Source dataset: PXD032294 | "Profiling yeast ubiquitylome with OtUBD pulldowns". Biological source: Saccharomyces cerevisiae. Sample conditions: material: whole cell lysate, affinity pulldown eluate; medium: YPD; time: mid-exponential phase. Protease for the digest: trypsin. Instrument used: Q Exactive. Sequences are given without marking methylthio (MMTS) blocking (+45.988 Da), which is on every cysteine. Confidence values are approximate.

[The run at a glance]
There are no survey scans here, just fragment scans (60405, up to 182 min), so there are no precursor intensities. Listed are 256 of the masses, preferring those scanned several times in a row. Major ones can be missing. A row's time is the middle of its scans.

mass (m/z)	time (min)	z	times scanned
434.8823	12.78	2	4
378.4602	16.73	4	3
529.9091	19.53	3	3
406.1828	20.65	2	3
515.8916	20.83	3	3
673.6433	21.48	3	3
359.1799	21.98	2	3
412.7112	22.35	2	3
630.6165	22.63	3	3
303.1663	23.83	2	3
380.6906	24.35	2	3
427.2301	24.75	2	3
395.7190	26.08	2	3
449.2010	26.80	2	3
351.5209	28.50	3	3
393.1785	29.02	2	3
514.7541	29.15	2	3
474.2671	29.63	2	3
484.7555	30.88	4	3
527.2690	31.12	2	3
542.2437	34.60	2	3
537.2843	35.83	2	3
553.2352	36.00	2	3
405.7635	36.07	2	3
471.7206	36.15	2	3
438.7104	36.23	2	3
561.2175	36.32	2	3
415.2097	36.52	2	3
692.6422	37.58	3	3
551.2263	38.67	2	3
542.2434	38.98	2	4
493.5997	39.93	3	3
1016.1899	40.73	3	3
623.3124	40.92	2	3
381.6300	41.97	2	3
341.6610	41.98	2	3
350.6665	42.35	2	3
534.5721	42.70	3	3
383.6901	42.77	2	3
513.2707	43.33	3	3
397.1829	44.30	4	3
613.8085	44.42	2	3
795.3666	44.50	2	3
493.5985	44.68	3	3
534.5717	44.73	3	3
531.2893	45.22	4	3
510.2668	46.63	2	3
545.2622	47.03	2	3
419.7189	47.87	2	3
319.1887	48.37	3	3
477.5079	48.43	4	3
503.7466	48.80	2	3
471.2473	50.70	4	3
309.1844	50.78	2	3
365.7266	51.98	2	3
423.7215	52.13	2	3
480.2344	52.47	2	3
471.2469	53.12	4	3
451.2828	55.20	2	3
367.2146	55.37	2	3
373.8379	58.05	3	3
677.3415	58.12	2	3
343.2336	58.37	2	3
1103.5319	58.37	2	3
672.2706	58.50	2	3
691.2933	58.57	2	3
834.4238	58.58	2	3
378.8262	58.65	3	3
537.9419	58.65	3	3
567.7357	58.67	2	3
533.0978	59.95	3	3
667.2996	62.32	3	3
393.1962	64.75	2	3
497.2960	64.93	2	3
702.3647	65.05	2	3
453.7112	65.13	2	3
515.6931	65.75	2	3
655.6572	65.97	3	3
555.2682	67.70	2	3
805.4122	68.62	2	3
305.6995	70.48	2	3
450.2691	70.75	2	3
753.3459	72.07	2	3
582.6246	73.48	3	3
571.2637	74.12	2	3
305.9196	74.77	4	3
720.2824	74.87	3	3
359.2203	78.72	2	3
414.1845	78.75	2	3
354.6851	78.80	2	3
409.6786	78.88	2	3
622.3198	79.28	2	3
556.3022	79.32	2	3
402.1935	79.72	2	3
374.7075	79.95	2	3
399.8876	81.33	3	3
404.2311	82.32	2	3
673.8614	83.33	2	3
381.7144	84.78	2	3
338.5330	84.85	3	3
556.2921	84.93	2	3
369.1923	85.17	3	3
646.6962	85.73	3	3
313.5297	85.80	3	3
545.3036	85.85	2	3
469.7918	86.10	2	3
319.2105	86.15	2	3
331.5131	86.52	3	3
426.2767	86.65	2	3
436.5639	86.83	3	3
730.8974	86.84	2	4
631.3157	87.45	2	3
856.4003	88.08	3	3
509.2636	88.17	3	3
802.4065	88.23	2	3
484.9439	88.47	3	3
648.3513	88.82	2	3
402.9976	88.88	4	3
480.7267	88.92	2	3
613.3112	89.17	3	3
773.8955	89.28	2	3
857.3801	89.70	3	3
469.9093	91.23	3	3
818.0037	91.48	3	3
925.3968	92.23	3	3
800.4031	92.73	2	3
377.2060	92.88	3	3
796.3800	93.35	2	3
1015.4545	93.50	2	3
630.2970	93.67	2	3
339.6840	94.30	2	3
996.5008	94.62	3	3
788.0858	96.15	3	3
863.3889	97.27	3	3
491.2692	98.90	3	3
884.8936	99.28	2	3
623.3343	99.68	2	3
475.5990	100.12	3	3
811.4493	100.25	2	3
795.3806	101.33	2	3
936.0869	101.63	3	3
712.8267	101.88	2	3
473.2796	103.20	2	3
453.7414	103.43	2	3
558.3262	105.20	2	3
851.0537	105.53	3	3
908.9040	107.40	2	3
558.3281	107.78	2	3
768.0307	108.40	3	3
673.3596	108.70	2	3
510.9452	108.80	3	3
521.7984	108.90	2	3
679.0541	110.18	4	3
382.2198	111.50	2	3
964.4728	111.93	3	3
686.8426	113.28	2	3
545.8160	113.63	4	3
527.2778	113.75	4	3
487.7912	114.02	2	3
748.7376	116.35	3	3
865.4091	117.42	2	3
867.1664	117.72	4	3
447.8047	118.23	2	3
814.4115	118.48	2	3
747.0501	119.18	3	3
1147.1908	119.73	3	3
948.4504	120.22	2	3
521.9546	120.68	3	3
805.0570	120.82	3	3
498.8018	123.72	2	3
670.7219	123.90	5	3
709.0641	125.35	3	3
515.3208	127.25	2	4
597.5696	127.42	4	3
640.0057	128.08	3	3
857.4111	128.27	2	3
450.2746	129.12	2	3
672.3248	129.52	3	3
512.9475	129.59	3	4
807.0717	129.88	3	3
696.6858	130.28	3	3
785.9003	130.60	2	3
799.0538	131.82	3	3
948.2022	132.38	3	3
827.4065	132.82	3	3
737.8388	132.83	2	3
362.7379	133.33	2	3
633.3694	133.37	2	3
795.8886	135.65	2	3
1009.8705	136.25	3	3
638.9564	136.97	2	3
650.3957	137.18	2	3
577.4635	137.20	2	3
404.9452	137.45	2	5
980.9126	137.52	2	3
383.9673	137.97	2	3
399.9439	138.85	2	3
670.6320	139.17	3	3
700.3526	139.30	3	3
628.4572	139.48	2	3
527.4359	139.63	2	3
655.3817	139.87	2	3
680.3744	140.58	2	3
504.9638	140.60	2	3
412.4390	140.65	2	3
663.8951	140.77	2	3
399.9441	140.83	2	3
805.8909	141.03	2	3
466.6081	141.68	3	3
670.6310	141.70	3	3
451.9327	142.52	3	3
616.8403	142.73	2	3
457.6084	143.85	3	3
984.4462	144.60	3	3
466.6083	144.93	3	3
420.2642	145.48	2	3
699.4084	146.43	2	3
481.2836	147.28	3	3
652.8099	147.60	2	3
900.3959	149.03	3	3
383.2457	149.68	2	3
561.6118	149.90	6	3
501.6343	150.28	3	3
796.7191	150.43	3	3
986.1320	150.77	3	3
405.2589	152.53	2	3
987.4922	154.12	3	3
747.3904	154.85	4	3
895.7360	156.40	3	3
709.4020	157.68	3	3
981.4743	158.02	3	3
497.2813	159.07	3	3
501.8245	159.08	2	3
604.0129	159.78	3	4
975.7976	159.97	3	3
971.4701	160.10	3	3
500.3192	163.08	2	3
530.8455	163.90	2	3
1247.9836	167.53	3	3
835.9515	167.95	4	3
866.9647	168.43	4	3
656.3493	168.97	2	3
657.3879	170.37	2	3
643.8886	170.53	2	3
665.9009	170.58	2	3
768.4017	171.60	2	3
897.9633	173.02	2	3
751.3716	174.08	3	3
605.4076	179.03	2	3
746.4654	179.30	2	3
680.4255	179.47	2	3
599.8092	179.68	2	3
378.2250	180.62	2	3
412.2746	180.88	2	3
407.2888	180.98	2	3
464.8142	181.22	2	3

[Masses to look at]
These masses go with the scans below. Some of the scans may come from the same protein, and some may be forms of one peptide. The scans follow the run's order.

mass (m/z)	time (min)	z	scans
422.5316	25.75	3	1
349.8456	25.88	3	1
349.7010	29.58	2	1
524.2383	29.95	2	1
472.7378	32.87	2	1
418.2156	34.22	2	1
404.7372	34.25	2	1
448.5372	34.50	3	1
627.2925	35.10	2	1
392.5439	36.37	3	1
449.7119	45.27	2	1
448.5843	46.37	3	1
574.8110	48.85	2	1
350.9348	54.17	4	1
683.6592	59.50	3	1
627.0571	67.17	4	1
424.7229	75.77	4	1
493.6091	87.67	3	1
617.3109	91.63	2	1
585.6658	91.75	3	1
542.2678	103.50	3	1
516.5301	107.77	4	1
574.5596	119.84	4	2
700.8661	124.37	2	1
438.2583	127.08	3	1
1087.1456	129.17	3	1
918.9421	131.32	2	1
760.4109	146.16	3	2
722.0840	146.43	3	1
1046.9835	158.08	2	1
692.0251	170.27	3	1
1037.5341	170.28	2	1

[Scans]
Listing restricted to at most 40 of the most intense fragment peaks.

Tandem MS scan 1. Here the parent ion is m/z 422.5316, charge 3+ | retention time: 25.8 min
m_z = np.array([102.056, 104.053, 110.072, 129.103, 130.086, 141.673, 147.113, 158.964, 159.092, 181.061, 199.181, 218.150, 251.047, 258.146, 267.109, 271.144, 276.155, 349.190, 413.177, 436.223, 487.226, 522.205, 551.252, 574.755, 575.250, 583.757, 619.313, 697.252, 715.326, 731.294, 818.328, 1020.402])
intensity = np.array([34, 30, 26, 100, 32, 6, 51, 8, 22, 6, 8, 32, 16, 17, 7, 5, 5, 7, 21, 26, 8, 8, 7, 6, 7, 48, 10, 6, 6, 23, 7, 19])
Candidates:
#1 VSRENEDSMAK (prob. 0.99)
Annotation:
102.056,immonium E
104.053,immonium M
129.103,y1-H2O
130.086,y1-NH3
147.113,y1
218.150,y2
349.190,y3
436.223,y4
487.226,int. SREN
551.252,y5
574.755,y10-H2O^2
575.250,y10-NH3^2
583.757,y10^2

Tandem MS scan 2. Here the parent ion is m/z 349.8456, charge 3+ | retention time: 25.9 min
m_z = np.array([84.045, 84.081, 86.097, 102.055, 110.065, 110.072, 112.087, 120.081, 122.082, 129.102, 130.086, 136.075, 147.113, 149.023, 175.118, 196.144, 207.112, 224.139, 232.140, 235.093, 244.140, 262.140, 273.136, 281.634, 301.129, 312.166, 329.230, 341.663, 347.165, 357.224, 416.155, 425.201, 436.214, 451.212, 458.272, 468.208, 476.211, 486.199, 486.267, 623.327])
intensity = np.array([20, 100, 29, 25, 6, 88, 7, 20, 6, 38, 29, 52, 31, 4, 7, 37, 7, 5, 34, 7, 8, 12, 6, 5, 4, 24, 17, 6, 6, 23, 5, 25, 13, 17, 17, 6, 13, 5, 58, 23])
Candidates:
#1 RSLEHYDK (prob. 0.99)
Annotation:
84.045,immonium E-H2O
84.081,immonium K-NH3
86.097,immonium L/I
102.055,immonium E
110.072,immonium H
112.087,immonium R-NH3
129.102,y1-H2O
130.086,y1-NH3
136.075,immonium Y
147.113,y1
244.140,b2
262.140,y2
273.136,int. HY-CO
281.634,y4^2
301.129,int. HY
312.166,b5^2
329.230,a3
357.224,b3
416.155,int. HYD
425.201,y3
451.212,b7^2
458.272,a4
486.267,b4
623.327,b5

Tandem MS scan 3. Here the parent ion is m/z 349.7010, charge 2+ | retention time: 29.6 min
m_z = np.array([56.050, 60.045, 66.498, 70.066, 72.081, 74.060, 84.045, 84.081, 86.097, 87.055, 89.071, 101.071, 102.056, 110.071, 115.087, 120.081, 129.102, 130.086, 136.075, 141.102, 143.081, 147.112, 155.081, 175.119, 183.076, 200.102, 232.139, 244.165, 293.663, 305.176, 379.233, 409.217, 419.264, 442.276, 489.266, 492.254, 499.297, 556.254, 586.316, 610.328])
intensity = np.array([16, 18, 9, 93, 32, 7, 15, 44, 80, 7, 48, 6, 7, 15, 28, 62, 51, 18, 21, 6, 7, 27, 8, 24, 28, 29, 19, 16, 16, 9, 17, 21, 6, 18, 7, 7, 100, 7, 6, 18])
Candidates:
#1 AQGPIGR (prob. 0.95)
Annotation:
70.066,immonium P
84.045,immonium Q-NH3
86.097,immonium L/I
101.071,immonium Q
155.081,int. GP
175.119,y1
183.076,b2-NH3
200.102,b2
232.139,y2
442.276,y4
499.297,y5
610.328,y6-NH3

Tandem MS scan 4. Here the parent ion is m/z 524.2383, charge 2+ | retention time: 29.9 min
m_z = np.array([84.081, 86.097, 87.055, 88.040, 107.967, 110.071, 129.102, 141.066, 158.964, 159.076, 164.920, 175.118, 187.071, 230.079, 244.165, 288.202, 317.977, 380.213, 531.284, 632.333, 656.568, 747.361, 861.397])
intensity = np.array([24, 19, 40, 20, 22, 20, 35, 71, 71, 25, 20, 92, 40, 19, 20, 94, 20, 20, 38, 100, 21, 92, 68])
Candidates:
#1 ADNDTNEIR (prob. 0.99)
Annotation:
86.097,immonium L/I
87.055,immonium N
88.040,immonium D
159.076,a2
175.118,y1
187.071,b2
288.202,y2
531.284,y4
632.333,y5
747.361,y6
861.397,y7

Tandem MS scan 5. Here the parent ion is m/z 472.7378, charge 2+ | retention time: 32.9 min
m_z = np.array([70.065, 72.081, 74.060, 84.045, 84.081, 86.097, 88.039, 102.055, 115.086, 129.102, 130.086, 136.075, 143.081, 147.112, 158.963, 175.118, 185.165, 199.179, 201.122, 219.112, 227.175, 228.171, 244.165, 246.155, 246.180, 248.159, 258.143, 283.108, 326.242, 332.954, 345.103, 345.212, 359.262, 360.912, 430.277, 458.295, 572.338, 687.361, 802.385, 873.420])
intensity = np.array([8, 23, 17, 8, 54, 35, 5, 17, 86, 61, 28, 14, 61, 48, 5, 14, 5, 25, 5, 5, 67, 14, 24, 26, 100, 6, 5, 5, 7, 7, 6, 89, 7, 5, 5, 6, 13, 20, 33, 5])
Candidates:
#1 AADN(+0.98)NIPTK (prob. 0.95)
Annotation:
70.065,immonium P
74.060,immonium T
84.081,immonium K-NH3
86.097,immonium L/I
88.039,immonium D
115.086,a2
129.102,y1-H2O
130.086,y1-NH3
143.081,b2
147.112,y1
248.159,y2
345.103,int. DN(+0.98)N
345.212,y3
458.295,y4
572.338,y5
687.361,y6
802.385,y7
873.420,y8

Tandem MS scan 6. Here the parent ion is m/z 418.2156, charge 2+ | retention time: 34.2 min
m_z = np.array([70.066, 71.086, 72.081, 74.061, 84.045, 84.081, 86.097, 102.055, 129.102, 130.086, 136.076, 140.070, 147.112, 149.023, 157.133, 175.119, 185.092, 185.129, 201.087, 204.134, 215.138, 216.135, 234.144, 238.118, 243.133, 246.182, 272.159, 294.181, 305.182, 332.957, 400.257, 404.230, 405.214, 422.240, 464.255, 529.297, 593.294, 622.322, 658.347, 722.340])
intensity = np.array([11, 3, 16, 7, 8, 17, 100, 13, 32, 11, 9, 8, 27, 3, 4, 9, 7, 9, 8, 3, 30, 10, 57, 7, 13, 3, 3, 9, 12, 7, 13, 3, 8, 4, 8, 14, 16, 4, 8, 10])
Candidates:
#1 LEEAM(+15.99)VK (prob. 0.99)
Annotation:
72.081,immonium V
84.045,immonium E-H2O
84.081,immonium K-NH3
86.097,immonium L/I
102.055,immonium E
129.102,y1-H2O
130.086,y1-NH3
147.112,y1
201.087,int. EA
215.138,a2
243.133,b2
246.182,y2
400.257,y4-CH4SO
464.255,y4
529.297,y5-CH4SO
593.294,y5
722.340,y6

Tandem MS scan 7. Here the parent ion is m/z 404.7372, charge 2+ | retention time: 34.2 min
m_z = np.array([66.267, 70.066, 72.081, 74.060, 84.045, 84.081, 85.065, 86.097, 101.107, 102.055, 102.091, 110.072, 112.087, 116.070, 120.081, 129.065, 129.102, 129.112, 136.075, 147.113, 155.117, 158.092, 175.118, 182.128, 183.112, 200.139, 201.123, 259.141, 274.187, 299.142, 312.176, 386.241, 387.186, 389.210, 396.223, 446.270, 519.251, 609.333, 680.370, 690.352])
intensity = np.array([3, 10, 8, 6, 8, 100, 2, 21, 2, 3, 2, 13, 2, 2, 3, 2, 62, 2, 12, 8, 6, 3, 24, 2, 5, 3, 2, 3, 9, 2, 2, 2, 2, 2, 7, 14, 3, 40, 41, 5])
Candidates:
#1 KAYGLTR (prob. 0.98)
Annotation:
74.060,immonium T
84.081,immonium K-NH3
86.097,immonium L/I
101.107,a1
112.087,immonium R-NH3
129.112,immonium R
136.075,immonium Y
158.092,y1-NH3
175.118,y1
182.128,b2-H2O
183.112,b2-NH3
200.139,b2
259.141,y2-NH3
396.223,precursor-NH3^2
446.270,y4
609.333,y5
680.370,y6

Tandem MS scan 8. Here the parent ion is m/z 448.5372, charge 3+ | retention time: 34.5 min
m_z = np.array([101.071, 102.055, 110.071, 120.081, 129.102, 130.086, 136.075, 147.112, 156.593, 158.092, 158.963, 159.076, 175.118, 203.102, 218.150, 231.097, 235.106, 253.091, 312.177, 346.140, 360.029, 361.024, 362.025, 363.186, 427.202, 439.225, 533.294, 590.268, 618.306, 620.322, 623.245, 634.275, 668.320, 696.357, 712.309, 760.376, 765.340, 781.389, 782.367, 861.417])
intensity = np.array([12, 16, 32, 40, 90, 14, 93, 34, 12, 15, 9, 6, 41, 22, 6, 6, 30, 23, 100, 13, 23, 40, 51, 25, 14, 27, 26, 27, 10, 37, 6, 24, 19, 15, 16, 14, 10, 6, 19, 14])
Candidates:
#1 TEDHTGLYDHR (prob. 0.99)
Annotation:
102.055,immonium E
110.071,immonium H
136.075,immonium Y
156.593,y2^2
158.092,y1-NH3
175.118,y1
203.102,a2
231.097,b2
312.177,y2
427.202,y3
590.268,y4
623.245,b6-H2O
760.376,y6
861.417,y7

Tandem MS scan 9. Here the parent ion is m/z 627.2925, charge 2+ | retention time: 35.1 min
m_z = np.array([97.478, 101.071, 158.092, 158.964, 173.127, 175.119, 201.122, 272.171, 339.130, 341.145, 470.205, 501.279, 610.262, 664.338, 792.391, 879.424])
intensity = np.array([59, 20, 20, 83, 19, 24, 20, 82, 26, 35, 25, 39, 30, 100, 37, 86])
Candidates:
#1 EGSTSQYTQPR (prob. 0.99)
Annotation:
101.071,immonium Q
158.092,y1-NH3
175.119,y1
272.171,y2
501.279,y4
664.338,y5
792.391,y6
879.424,y7

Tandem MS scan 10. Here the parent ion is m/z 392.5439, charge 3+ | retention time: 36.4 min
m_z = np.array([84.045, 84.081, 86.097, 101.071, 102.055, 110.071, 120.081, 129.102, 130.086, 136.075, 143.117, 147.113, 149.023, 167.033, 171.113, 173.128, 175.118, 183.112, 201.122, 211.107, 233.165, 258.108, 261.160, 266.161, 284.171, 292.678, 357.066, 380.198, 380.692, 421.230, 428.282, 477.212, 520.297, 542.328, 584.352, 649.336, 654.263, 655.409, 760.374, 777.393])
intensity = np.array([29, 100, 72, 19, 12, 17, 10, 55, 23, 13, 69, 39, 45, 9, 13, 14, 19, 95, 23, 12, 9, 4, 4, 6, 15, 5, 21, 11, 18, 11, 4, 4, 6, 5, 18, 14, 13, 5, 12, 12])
Candidates:
#1 EVGIQEVHHK (prob. 0.99)
Annotation:
84.045,immonium E-H2O
84.081,immonium K-NH3
86.097,immonium L/I
101.071,immonium Q
102.055,a1
110.071,immonium H
129.102,y1-H2O
130.086,y1-NH3
147.113,y1
201.122,a2
211.107,b2-H2O
266.161,y2-H2O
284.171,y2
380.198,y6-H2O^2
380.692,y6-NH3^2
421.230,y3
520.297,y4
649.336,y5
760.374,y6-NH3
777.393,y6

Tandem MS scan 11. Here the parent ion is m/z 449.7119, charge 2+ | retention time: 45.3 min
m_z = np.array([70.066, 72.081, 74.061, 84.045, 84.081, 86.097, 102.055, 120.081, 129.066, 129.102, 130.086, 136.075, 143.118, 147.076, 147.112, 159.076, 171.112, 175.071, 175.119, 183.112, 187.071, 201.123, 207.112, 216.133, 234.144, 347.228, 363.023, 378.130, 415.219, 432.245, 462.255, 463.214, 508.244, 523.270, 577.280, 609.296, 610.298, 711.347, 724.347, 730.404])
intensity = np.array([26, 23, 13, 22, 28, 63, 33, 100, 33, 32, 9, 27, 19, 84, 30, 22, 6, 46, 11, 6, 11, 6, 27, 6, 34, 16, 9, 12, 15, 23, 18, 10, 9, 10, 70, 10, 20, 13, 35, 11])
Candidates:
#1 SSFN(+0.98)DISK (prob. 0.99)
Annotation:
84.081,immonium K-NH3
86.097,immonium L/I
120.081,immonium F
129.102,y1-H2O
130.086,y1-NH3
147.076,a2
147.112,y1
175.071,b2
183.112,int. IS-H2O
201.123,int. IS
216.133,y2-H2O
234.144,y2
347.228,y3
378.130,int. FN(+0.98)D
462.255,y4
577.280,y5
724.347,y6

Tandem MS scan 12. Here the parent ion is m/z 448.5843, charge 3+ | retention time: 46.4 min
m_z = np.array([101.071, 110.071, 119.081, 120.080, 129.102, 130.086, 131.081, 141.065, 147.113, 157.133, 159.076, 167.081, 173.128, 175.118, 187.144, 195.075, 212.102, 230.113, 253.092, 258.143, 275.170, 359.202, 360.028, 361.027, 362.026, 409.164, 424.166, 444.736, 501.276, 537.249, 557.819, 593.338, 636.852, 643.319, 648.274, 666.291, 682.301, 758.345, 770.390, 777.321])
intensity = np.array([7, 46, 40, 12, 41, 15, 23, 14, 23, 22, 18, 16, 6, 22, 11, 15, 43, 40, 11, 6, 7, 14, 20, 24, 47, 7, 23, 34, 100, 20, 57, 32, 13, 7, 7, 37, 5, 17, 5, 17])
Candidates:
#1 ASAILTSNARPSR (prob. 0.99)
Annotation:
131.081,a2
141.065,b2-H2O
159.076,b2
175.118,y1
212.102,b3-H2O
230.113,b3
359.202,y3
444.736,y8^2
501.276,y9^2
557.819,y10^2
593.338,y11^2
636.852,y12^2
770.390,y7-NH3

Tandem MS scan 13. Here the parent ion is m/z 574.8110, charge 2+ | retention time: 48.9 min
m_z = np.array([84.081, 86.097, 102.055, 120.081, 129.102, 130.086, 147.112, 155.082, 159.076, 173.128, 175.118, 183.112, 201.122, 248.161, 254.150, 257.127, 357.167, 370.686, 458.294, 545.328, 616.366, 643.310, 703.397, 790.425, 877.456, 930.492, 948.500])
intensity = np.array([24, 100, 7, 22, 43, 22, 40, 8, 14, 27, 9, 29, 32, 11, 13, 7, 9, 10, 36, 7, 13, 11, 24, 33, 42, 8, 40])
Candidates:
#1 LSASSSASPITK (prob. 0.99)
Annotation:
84.081,immonium K-NH3
86.097,immonium L/I
129.102,y1-H2O
130.086,y1-NH3
147.112,y1
159.076,int. SA
173.128,a2
183.112,b2-H2O
201.122,b2
248.161,y2
254.150,b3-H2O
458.294,y4
545.328,y5
616.366,y6
703.397,y7
790.425,y8
877.456,y9
930.492,y10-H2O
948.500,y10

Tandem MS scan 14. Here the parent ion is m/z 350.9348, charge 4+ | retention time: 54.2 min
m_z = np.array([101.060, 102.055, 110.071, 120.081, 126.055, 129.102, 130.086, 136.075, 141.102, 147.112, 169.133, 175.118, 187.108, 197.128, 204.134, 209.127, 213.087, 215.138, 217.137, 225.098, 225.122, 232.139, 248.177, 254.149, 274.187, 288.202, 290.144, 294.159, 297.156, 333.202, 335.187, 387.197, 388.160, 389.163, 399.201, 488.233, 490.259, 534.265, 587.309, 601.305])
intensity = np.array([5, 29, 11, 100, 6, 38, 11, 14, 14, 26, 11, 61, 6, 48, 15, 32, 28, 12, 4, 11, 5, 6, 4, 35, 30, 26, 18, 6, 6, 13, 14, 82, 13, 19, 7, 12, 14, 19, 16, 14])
Candidates:
#1 WSLLSDDPQIAR (prob. 0.80)
#2 something unlisted (prob. 0.20)
Annotation:
175.118,y1
387.197,b3
587.309,b5

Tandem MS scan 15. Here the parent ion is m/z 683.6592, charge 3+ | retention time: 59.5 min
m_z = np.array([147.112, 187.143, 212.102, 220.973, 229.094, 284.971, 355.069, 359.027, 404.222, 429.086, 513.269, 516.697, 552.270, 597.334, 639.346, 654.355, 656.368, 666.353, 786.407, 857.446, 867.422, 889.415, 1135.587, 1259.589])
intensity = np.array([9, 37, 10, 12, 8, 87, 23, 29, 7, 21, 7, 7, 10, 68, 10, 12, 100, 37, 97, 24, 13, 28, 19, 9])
Candidates:
#1 NNSSTTVPNNYAPTTSQPR (prob. 0.60)
#2 something unlisted (prob. 0.40)
Annotation:
229.094,b2
786.407,y7
857.446,y8
867.422,y16^2

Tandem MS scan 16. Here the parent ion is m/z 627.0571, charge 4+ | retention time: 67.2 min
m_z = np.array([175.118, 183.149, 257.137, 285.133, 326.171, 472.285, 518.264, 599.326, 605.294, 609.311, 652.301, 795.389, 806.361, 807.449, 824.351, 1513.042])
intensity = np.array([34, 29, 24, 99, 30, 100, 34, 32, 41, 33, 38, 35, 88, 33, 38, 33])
Candidates:
#1 HSGISSTLVSANNDNNSPHTPVTR (prob. 0.60)
#2 something unlisted (prob. 0.40)
Annotation:
175.118,y1
285.133,b6^2
472.285,y4
652.301,b7-H2O
806.361,b16^2
807.449,y7

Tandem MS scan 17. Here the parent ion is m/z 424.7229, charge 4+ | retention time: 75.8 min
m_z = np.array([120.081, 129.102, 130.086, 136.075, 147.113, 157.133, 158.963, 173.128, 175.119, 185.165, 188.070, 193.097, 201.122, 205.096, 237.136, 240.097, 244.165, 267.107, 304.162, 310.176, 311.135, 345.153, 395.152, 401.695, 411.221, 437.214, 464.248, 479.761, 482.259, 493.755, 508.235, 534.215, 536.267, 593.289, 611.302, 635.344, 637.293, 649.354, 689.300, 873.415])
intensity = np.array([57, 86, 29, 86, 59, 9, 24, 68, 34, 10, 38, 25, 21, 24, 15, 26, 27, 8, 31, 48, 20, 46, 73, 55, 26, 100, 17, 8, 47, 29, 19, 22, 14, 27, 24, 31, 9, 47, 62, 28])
Candidates:
#1 VHDAEHIAIVEATYK (prob. 0.99)
Annotation:
129.102,y1-H2O
130.086,y1-NH3
136.075,immonium Y
147.113,y1
237.136,b2
267.107,int. EH
310.176,y2
345.153,b6^2
401.695,b7^2
411.221,y3
437.214,b8^2
464.248,y4-H2O
482.259,y4
493.755,b9^2
593.289,y5-H2O
611.302,y5
689.300,b6
873.415,b8

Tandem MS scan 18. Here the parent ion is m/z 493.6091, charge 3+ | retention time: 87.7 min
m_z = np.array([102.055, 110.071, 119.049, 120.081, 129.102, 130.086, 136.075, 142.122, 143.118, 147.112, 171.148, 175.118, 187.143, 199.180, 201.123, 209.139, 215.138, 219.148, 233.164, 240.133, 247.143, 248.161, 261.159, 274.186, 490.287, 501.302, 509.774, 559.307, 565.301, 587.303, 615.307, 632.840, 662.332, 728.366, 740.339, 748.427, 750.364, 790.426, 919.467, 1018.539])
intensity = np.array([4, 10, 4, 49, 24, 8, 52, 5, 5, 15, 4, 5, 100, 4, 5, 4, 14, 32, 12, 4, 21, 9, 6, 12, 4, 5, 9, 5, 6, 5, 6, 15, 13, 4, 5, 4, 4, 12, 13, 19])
Candidates:
#1 TIFVVEKGDEITK (prob. 0.99)
Annotation:
102.055,immonium E
120.081,immonium F
129.102,y1-H2O
130.086,y1-NH3
147.112,y1
187.143,a2
215.138,b2
219.148,int. FV-CO
233.164,int. IF-CO
247.143,int. FV
248.161,y2
261.159,int. IF
490.287,y4
509.774,y9^2
559.307,y10^2
587.303,y5-H2O
632.840,y11^2
662.332,y6
790.426,y7
919.467,y8
1018.539,y9

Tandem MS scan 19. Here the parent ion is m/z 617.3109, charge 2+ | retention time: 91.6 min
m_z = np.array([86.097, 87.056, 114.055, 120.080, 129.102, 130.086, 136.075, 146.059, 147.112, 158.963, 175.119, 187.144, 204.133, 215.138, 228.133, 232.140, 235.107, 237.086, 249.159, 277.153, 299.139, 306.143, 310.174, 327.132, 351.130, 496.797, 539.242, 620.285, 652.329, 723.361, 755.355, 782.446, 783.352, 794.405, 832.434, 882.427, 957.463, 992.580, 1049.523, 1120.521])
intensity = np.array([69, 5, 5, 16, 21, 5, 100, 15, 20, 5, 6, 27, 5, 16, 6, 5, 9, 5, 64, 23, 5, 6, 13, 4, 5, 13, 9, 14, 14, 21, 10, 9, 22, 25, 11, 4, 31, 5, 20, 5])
Candidates:
#1 IYYAALNDYK (prob. 0.99)
Annotation:
86.097,immonium L/I
87.056,immonium N
129.102,y1-H2O
130.086,y1-NH3
136.075,immonium Y
147.112,y1
228.133,int. LN
235.107,int. YA
249.159,a2
277.153,b2
299.139,int. YY-CO
306.143,int. YAA
310.174,y2
327.132,int. YY
539.242,y4
652.329,y5
723.361,y6
794.405,y7
957.463,y8
1120.521,y9

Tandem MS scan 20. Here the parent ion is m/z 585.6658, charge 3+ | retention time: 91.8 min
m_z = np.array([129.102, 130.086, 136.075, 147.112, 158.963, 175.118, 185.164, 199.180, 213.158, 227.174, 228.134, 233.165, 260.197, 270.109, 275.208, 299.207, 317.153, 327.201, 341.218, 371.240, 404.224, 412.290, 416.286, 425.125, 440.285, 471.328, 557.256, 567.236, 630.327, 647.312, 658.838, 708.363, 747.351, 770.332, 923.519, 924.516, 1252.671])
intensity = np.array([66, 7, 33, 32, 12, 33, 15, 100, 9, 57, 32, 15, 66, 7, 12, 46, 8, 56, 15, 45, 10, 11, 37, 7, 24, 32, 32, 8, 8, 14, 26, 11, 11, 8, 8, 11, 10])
Candidates:
#1 LIIVGGLNNM(+15.99)DQPVKK (prob. 0.90)
Annotation:
129.102,y1-H2O
130.086,y1-NH3
147.112,y1
199.180,a2
227.174,b2
228.134,int. GGL
275.208,y2
327.201,int. IVGG
471.328,y4
630.327,y11^2
658.838,y12^2
708.363,y13^2

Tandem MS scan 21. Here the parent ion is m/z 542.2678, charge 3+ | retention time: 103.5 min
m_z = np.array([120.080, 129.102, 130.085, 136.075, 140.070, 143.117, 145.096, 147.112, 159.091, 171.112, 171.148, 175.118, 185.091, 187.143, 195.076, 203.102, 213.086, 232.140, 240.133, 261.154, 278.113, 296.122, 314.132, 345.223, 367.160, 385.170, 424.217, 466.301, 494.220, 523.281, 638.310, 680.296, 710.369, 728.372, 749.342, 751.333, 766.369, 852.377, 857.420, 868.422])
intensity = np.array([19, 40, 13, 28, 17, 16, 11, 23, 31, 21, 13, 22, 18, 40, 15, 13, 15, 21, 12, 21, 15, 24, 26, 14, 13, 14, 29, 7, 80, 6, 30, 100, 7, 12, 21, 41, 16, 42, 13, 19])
Candidates:
#1 EKLLDEMQDVYNK (prob. 0.99)
Annotation:
129.102,y1-H2O
130.085,y1-NH3
136.075,immonium Y
147.112,y1
240.133,b2-H2O
261.154,y2
424.217,y3
466.301,b4-H2O
523.281,y4
638.310,y5
710.369,b6-H2O
728.372,b6
749.342,y6-NH3
766.369,y6
Probably mixed in: ETTAWCIGR [z=2] - y1 175.118, y2 232.140, y3 345.223, y4 494.220, y5 680.296, y6 751.333, y7 852.377

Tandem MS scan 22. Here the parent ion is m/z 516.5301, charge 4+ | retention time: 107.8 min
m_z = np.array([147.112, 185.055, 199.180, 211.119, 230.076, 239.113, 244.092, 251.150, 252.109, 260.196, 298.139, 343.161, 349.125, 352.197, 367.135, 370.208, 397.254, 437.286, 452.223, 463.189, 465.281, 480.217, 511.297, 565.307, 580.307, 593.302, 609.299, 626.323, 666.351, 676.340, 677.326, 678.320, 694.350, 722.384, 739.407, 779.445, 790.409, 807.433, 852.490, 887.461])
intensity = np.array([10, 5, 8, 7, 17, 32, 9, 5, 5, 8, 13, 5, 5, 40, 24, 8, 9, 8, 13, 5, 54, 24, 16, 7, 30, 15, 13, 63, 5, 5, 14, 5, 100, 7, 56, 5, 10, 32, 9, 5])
Candidates:
#1 LASRVDSVASRVQTAVTM(+15.99)R (prob. 0.40)
#2 something unlisted (prob. 0.60)
Annotation:
593.302,y5
676.340,y6-H2O
677.326,y6-NH3
694.350,y6
887.461,y16-H2O^2

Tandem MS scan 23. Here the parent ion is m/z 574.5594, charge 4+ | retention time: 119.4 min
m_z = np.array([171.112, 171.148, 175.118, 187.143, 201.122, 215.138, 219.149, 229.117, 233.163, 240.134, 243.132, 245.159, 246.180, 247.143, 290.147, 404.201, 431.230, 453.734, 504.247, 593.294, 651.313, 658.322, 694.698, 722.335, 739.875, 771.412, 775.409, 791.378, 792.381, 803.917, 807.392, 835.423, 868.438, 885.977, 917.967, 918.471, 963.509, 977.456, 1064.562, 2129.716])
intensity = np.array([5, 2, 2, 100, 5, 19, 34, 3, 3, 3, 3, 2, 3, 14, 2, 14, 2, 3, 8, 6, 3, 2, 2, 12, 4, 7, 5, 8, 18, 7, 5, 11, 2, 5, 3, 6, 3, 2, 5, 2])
Relative to scan 6, the neutral mass is about 1459.79 Da heavier. Shared peaks include scan 6's y2, y5 and y6.
Candidates:
#1 TIFVVEKGDEITKLEEAM(+15.99)VK (prob. 0.99)
Annotation:
187.143,a2
201.122,int. VE-CO
215.138,b2
219.149,int. FV-CO
229.117,int. VE
243.132,int. EI
246.180,y2
247.143,int. FV
593.294,y5
722.335,y6
739.875,y13^2
803.917,y14^2
835.423,y7
868.438,y15^2
885.977,y16-CH4SO^2
917.967,y16^2
918.471,y16^2 iso1
963.509,y8
1064.562,y9

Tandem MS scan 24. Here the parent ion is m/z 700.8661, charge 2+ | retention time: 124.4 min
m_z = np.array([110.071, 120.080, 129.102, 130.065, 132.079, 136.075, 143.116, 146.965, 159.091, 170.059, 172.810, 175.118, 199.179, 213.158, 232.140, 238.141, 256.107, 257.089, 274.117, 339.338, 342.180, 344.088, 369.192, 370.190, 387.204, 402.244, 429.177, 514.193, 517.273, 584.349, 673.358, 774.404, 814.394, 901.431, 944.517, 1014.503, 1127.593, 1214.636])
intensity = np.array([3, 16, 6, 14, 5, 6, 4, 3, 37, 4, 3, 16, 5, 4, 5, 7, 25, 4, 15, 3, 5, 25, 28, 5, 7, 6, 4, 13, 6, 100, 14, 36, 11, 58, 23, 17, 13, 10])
Candidates:
#1 WSLLSDDPQIAR (prob. 0.90)
Annotation:
159.091,immonium W
175.118,y1
256.107,b2-H2O
274.117,b2
369.192,b3-H2O
387.204,b3
584.349,y5
814.394,y7
901.431,y8
1014.503,y9
1127.593,y10
1214.636,y11

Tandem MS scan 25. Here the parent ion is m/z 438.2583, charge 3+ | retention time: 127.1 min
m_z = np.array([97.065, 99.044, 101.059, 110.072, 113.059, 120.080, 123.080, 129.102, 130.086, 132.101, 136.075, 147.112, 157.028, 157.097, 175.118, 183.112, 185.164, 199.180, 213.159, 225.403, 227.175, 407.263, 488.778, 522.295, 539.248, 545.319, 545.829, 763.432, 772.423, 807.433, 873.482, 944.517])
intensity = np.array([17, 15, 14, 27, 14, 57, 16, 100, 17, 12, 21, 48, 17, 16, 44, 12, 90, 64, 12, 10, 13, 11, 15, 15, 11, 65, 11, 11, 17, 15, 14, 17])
Candidates:
#1 VLGVATHLDLFK (prob. 0.99)
Annotation:
110.072,immonium H
120.080,immonium F
129.102,y1-H2O
130.086,y1-NH3
147.112,y1
185.164,a2
213.159,b2
407.263,y3
522.295,y4
873.482,y7
944.517,y8

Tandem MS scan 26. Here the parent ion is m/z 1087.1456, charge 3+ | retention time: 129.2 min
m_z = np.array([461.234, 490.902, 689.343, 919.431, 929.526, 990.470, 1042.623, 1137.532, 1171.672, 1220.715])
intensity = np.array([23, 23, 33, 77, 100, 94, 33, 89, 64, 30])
Candidates:
#1 EVSNSTVDADNGASDFEAGQQFATELDQGEK (prob. 0.60)
#2 something unlisted (prob. 0.40)
Annotation:
461.234,y4
689.343,y6
919.431,y8
990.470,y9
1137.532,y10

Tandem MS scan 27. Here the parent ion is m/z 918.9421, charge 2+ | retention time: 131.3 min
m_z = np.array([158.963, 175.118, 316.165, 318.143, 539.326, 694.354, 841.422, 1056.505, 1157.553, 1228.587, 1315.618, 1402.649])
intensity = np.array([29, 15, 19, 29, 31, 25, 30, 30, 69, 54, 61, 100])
Candidates:
#1 VSFTSSATSQFENYIR (prob. 0.99)
Annotation:
175.118,y1
316.165,b3-H2O
694.354,y5
841.422,y6
1056.505,y8
1157.553,y9
1228.587,y10
1315.618,y11
1402.649,y12

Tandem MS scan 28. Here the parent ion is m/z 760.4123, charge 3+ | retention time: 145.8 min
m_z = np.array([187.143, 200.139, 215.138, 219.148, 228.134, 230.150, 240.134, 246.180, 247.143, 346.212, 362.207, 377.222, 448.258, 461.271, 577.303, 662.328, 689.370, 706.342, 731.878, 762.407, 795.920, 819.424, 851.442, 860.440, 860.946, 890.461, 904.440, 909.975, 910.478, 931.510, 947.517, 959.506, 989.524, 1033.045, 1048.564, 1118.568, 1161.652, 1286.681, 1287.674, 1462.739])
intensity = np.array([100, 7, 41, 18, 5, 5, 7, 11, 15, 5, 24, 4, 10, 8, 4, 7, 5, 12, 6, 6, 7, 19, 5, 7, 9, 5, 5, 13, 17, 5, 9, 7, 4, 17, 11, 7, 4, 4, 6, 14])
Against scan 23, this peptide measures about 15.99 Da lighter. Shared peaks include scan 23's b2 and y2. Moved by the same mass: scan 23's y5 to 577.303, y6 to 706.342, y7 to 819.424, y8 to 947.517, y9 to 1048.564.
Candidates:
#1 TIFVVEKGDEITKLEEAMVK (prob. 0.99)
Annotation:
187.143,a2
215.138,b2
219.148,int. FV-CO
230.150,int. TK
246.180,y2
247.143,int. FV
346.212,int. FVV
362.207,b3
377.222,y3
448.258,y4
461.271,b4
577.303,y5
706.342,y6
731.878,y13^2
795.920,y14^2
819.424,y7
851.442,y15-H2O^2
860.440,y15^2
860.946,y15^2 iso1
909.975,y16^2
910.478,y16^2 iso1
947.517,y8
959.506,y17^2
989.524,b9
1033.045,y18^2
1048.564,y9
1118.568,b10
1161.652,y10
1462.739,y13

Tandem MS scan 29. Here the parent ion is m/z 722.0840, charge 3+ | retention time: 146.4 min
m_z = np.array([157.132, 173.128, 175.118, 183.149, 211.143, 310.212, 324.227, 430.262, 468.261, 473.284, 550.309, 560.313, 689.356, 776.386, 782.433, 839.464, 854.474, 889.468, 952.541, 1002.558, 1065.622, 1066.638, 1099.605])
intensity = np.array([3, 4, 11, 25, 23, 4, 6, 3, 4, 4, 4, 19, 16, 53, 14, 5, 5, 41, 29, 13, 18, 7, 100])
Candidates:
#1 IKENSPIVALPLLSESQGIR (prob. 0.99)
Annotation:
175.118,y1
183.149,int. PI-CO
211.143,int. PI
310.212,int. PIV
324.227,int. LPL
468.261,b9-NH3^2
473.284,y4
550.309,y10^2
560.313,y5
689.356,y6
776.386,y7
782.433,b7
889.468,y8
952.541,b9
1002.558,y9
1065.622,b10
1099.605,y10

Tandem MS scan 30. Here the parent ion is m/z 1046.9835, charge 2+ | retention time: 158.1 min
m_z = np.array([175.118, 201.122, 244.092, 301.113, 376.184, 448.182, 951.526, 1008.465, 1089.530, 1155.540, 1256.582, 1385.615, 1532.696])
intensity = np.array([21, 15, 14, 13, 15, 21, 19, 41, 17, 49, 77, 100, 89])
Candidates:
#1 FGQDLFETFNFEQSVER (prob. 0.90)
Annotation:
175.118,y1
244.092,int. QD
301.113,int. GQD
376.184,int. DLF
448.182,b4
1008.465,y8
1155.540,y9
1256.582,y10
1385.615,y11
1532.696,y12

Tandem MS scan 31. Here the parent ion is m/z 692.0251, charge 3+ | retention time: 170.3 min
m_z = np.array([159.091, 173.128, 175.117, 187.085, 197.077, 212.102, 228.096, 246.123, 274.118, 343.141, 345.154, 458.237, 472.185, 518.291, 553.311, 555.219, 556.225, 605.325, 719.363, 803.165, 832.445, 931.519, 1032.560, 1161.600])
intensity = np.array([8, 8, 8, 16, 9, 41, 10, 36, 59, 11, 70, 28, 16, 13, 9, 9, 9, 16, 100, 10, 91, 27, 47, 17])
Candidates:
#1 SWALLPNMETVLNSLTER (prob. 0.99)
Annotation:
159.091,immonium W
175.117,y1
212.102,int. PN
246.123,a2
274.118,b2
343.141,int. PNM
345.154,b3
458.237,b4
472.185,int. PNME
518.291,y4
553.311,b5-H2O
605.325,y5
719.363,y6
832.445,y7
931.519,y8
1032.560,y9
1161.600,y10

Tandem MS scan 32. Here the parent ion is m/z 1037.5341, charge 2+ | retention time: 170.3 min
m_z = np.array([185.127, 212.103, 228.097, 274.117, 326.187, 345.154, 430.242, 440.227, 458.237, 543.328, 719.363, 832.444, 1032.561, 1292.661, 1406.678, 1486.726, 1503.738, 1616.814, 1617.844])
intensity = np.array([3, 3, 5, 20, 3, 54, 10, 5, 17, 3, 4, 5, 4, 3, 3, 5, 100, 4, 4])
The same neutral mass as scan 31, at another charge and at about the same time. Recurring here: scan 31's b2, b3, b4, y6, y7 and y9.
Candidates:
#1 SWALLPNMETVLNSLTER (prob. 0.99)
Annotation:
185.127,int. AL
212.103,int. PN
274.117,b2
345.154,b3
430.242,a4
440.227,b4-H2O
458.237,b4
719.363,y6
832.444,y7
1032.561,y9
1406.678,y12
1503.738,y13
1616.814,y14

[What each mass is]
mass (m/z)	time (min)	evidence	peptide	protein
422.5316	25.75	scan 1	VSRENEDSMAK	NIP1
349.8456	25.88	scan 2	RSLEHYDK	NIP1
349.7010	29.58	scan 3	AQGPIGR	HRD3
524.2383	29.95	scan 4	ADNDTNEIR	MDS3
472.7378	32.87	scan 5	AADN(+0.98)NIPTK	ADE8
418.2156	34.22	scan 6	LEEAM(+15.99)VK	NIP1
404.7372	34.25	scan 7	KAYGLTR	ADE8
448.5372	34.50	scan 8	TEDHTGLYDHR	ALR1
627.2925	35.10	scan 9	EGSTSQYTQPR	MDS3
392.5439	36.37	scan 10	EVGIQEVHHK	ELP3
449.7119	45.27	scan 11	SSFN(+0.98)DISK	NIP1
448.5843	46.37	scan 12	ASAILTSNARPSR	ALR1
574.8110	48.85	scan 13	LSASSSASPITK	ALR1
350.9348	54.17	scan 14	WSLLSDDPQIAR (uncertain)	MDS3, if the peptide is right
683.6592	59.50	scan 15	NNSSTTVPNNYAPTTSQPR (uncertain)	ALR1, if the peptide is right
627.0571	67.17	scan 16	HSGISSTLVSANNDNNSPHTPVTR (uncertain)	POM34, if the peptide is right
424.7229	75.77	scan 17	VHDAEHIAIVEATYK	ADE8
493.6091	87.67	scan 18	TIFVVEKGDEITK	NIP1
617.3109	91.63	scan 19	IYYAALNDYK	HRD3
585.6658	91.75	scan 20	LIIVGGLNNM(+15.99)DQPVKK	MDS3
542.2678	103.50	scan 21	EKLLDEMQDVYNK	NIP1
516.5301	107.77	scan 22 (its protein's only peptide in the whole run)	LASRVDSVASRVQTAVTM(+15.99)R (only a guess)	DID2, if the peptide is right (rests on one peptide)
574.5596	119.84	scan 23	TIFVVEKGDEITKLEEAM(+15.99)VK	NIP1
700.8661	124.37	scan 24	WSLLSDDPQIAR	MDS3
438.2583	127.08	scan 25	VLGVATHLDLFK	BMS1
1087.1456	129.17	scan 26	EVSNSTVDADNGASDFEAGQQFATELDQGEK (uncertain)	MUP1, if the peptide is right
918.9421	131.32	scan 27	VSFTSSATSQFENYIR	MDS3
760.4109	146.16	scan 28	TIFVVEKGDEITKLEEAMVK	NIP1
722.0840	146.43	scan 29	IKENSPIVALPLLSESQGIR	MDS3
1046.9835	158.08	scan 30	FGQDLFETFNFEQSVER	ARG4
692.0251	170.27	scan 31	SWALLPNMETVLNSLTER	NIP1
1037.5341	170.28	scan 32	SWALLPNMETVLNSLTER	NIP1

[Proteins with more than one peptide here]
- Scans 1, 2, 6, 11, 18, 21, 23, 28, 31 and 32: 8 peptides of Eukaryotic translation initiation factor 3 subunit C (NIP1, P32497). These scans cover residues 117-129, 205-215, 320-327, 654-661, 699-716 and 774-793 of its 812 residues.
- Scans 3 and 19: 2 peptides of ERAD-associated E3 ubiquitin-protein ligase component HRD3 (HRD3, Q05787). These scans cover residues 322-331 and 408-414 of its 833 residues.
- Scans 4, 9, 20, 24, 27 and 29: 6 peptides of Negative regulator of sporulation MDS3 (MDS3, P53094). These scans cover residues 136-144, 204-215, 235-250, 324-343, 494-509 and 946-956 of its 1487 residues. Scan 14 may belong here too.
- Scans 5, 7 and 17: 3 peptides of Phosphoribosylglycinamide formyltransferase (ADE8, P04161). These scans cover residues 42-57 and 193-207 of its 214 residues.
- Scans 8, 12 and 13: 3 peptides of Magnesium transporter ALR1 (ALR1, Q08269). These scans cover residues 29-39, 112-124 and 169-180 of its 859 residues. Scan 15 may belong here too.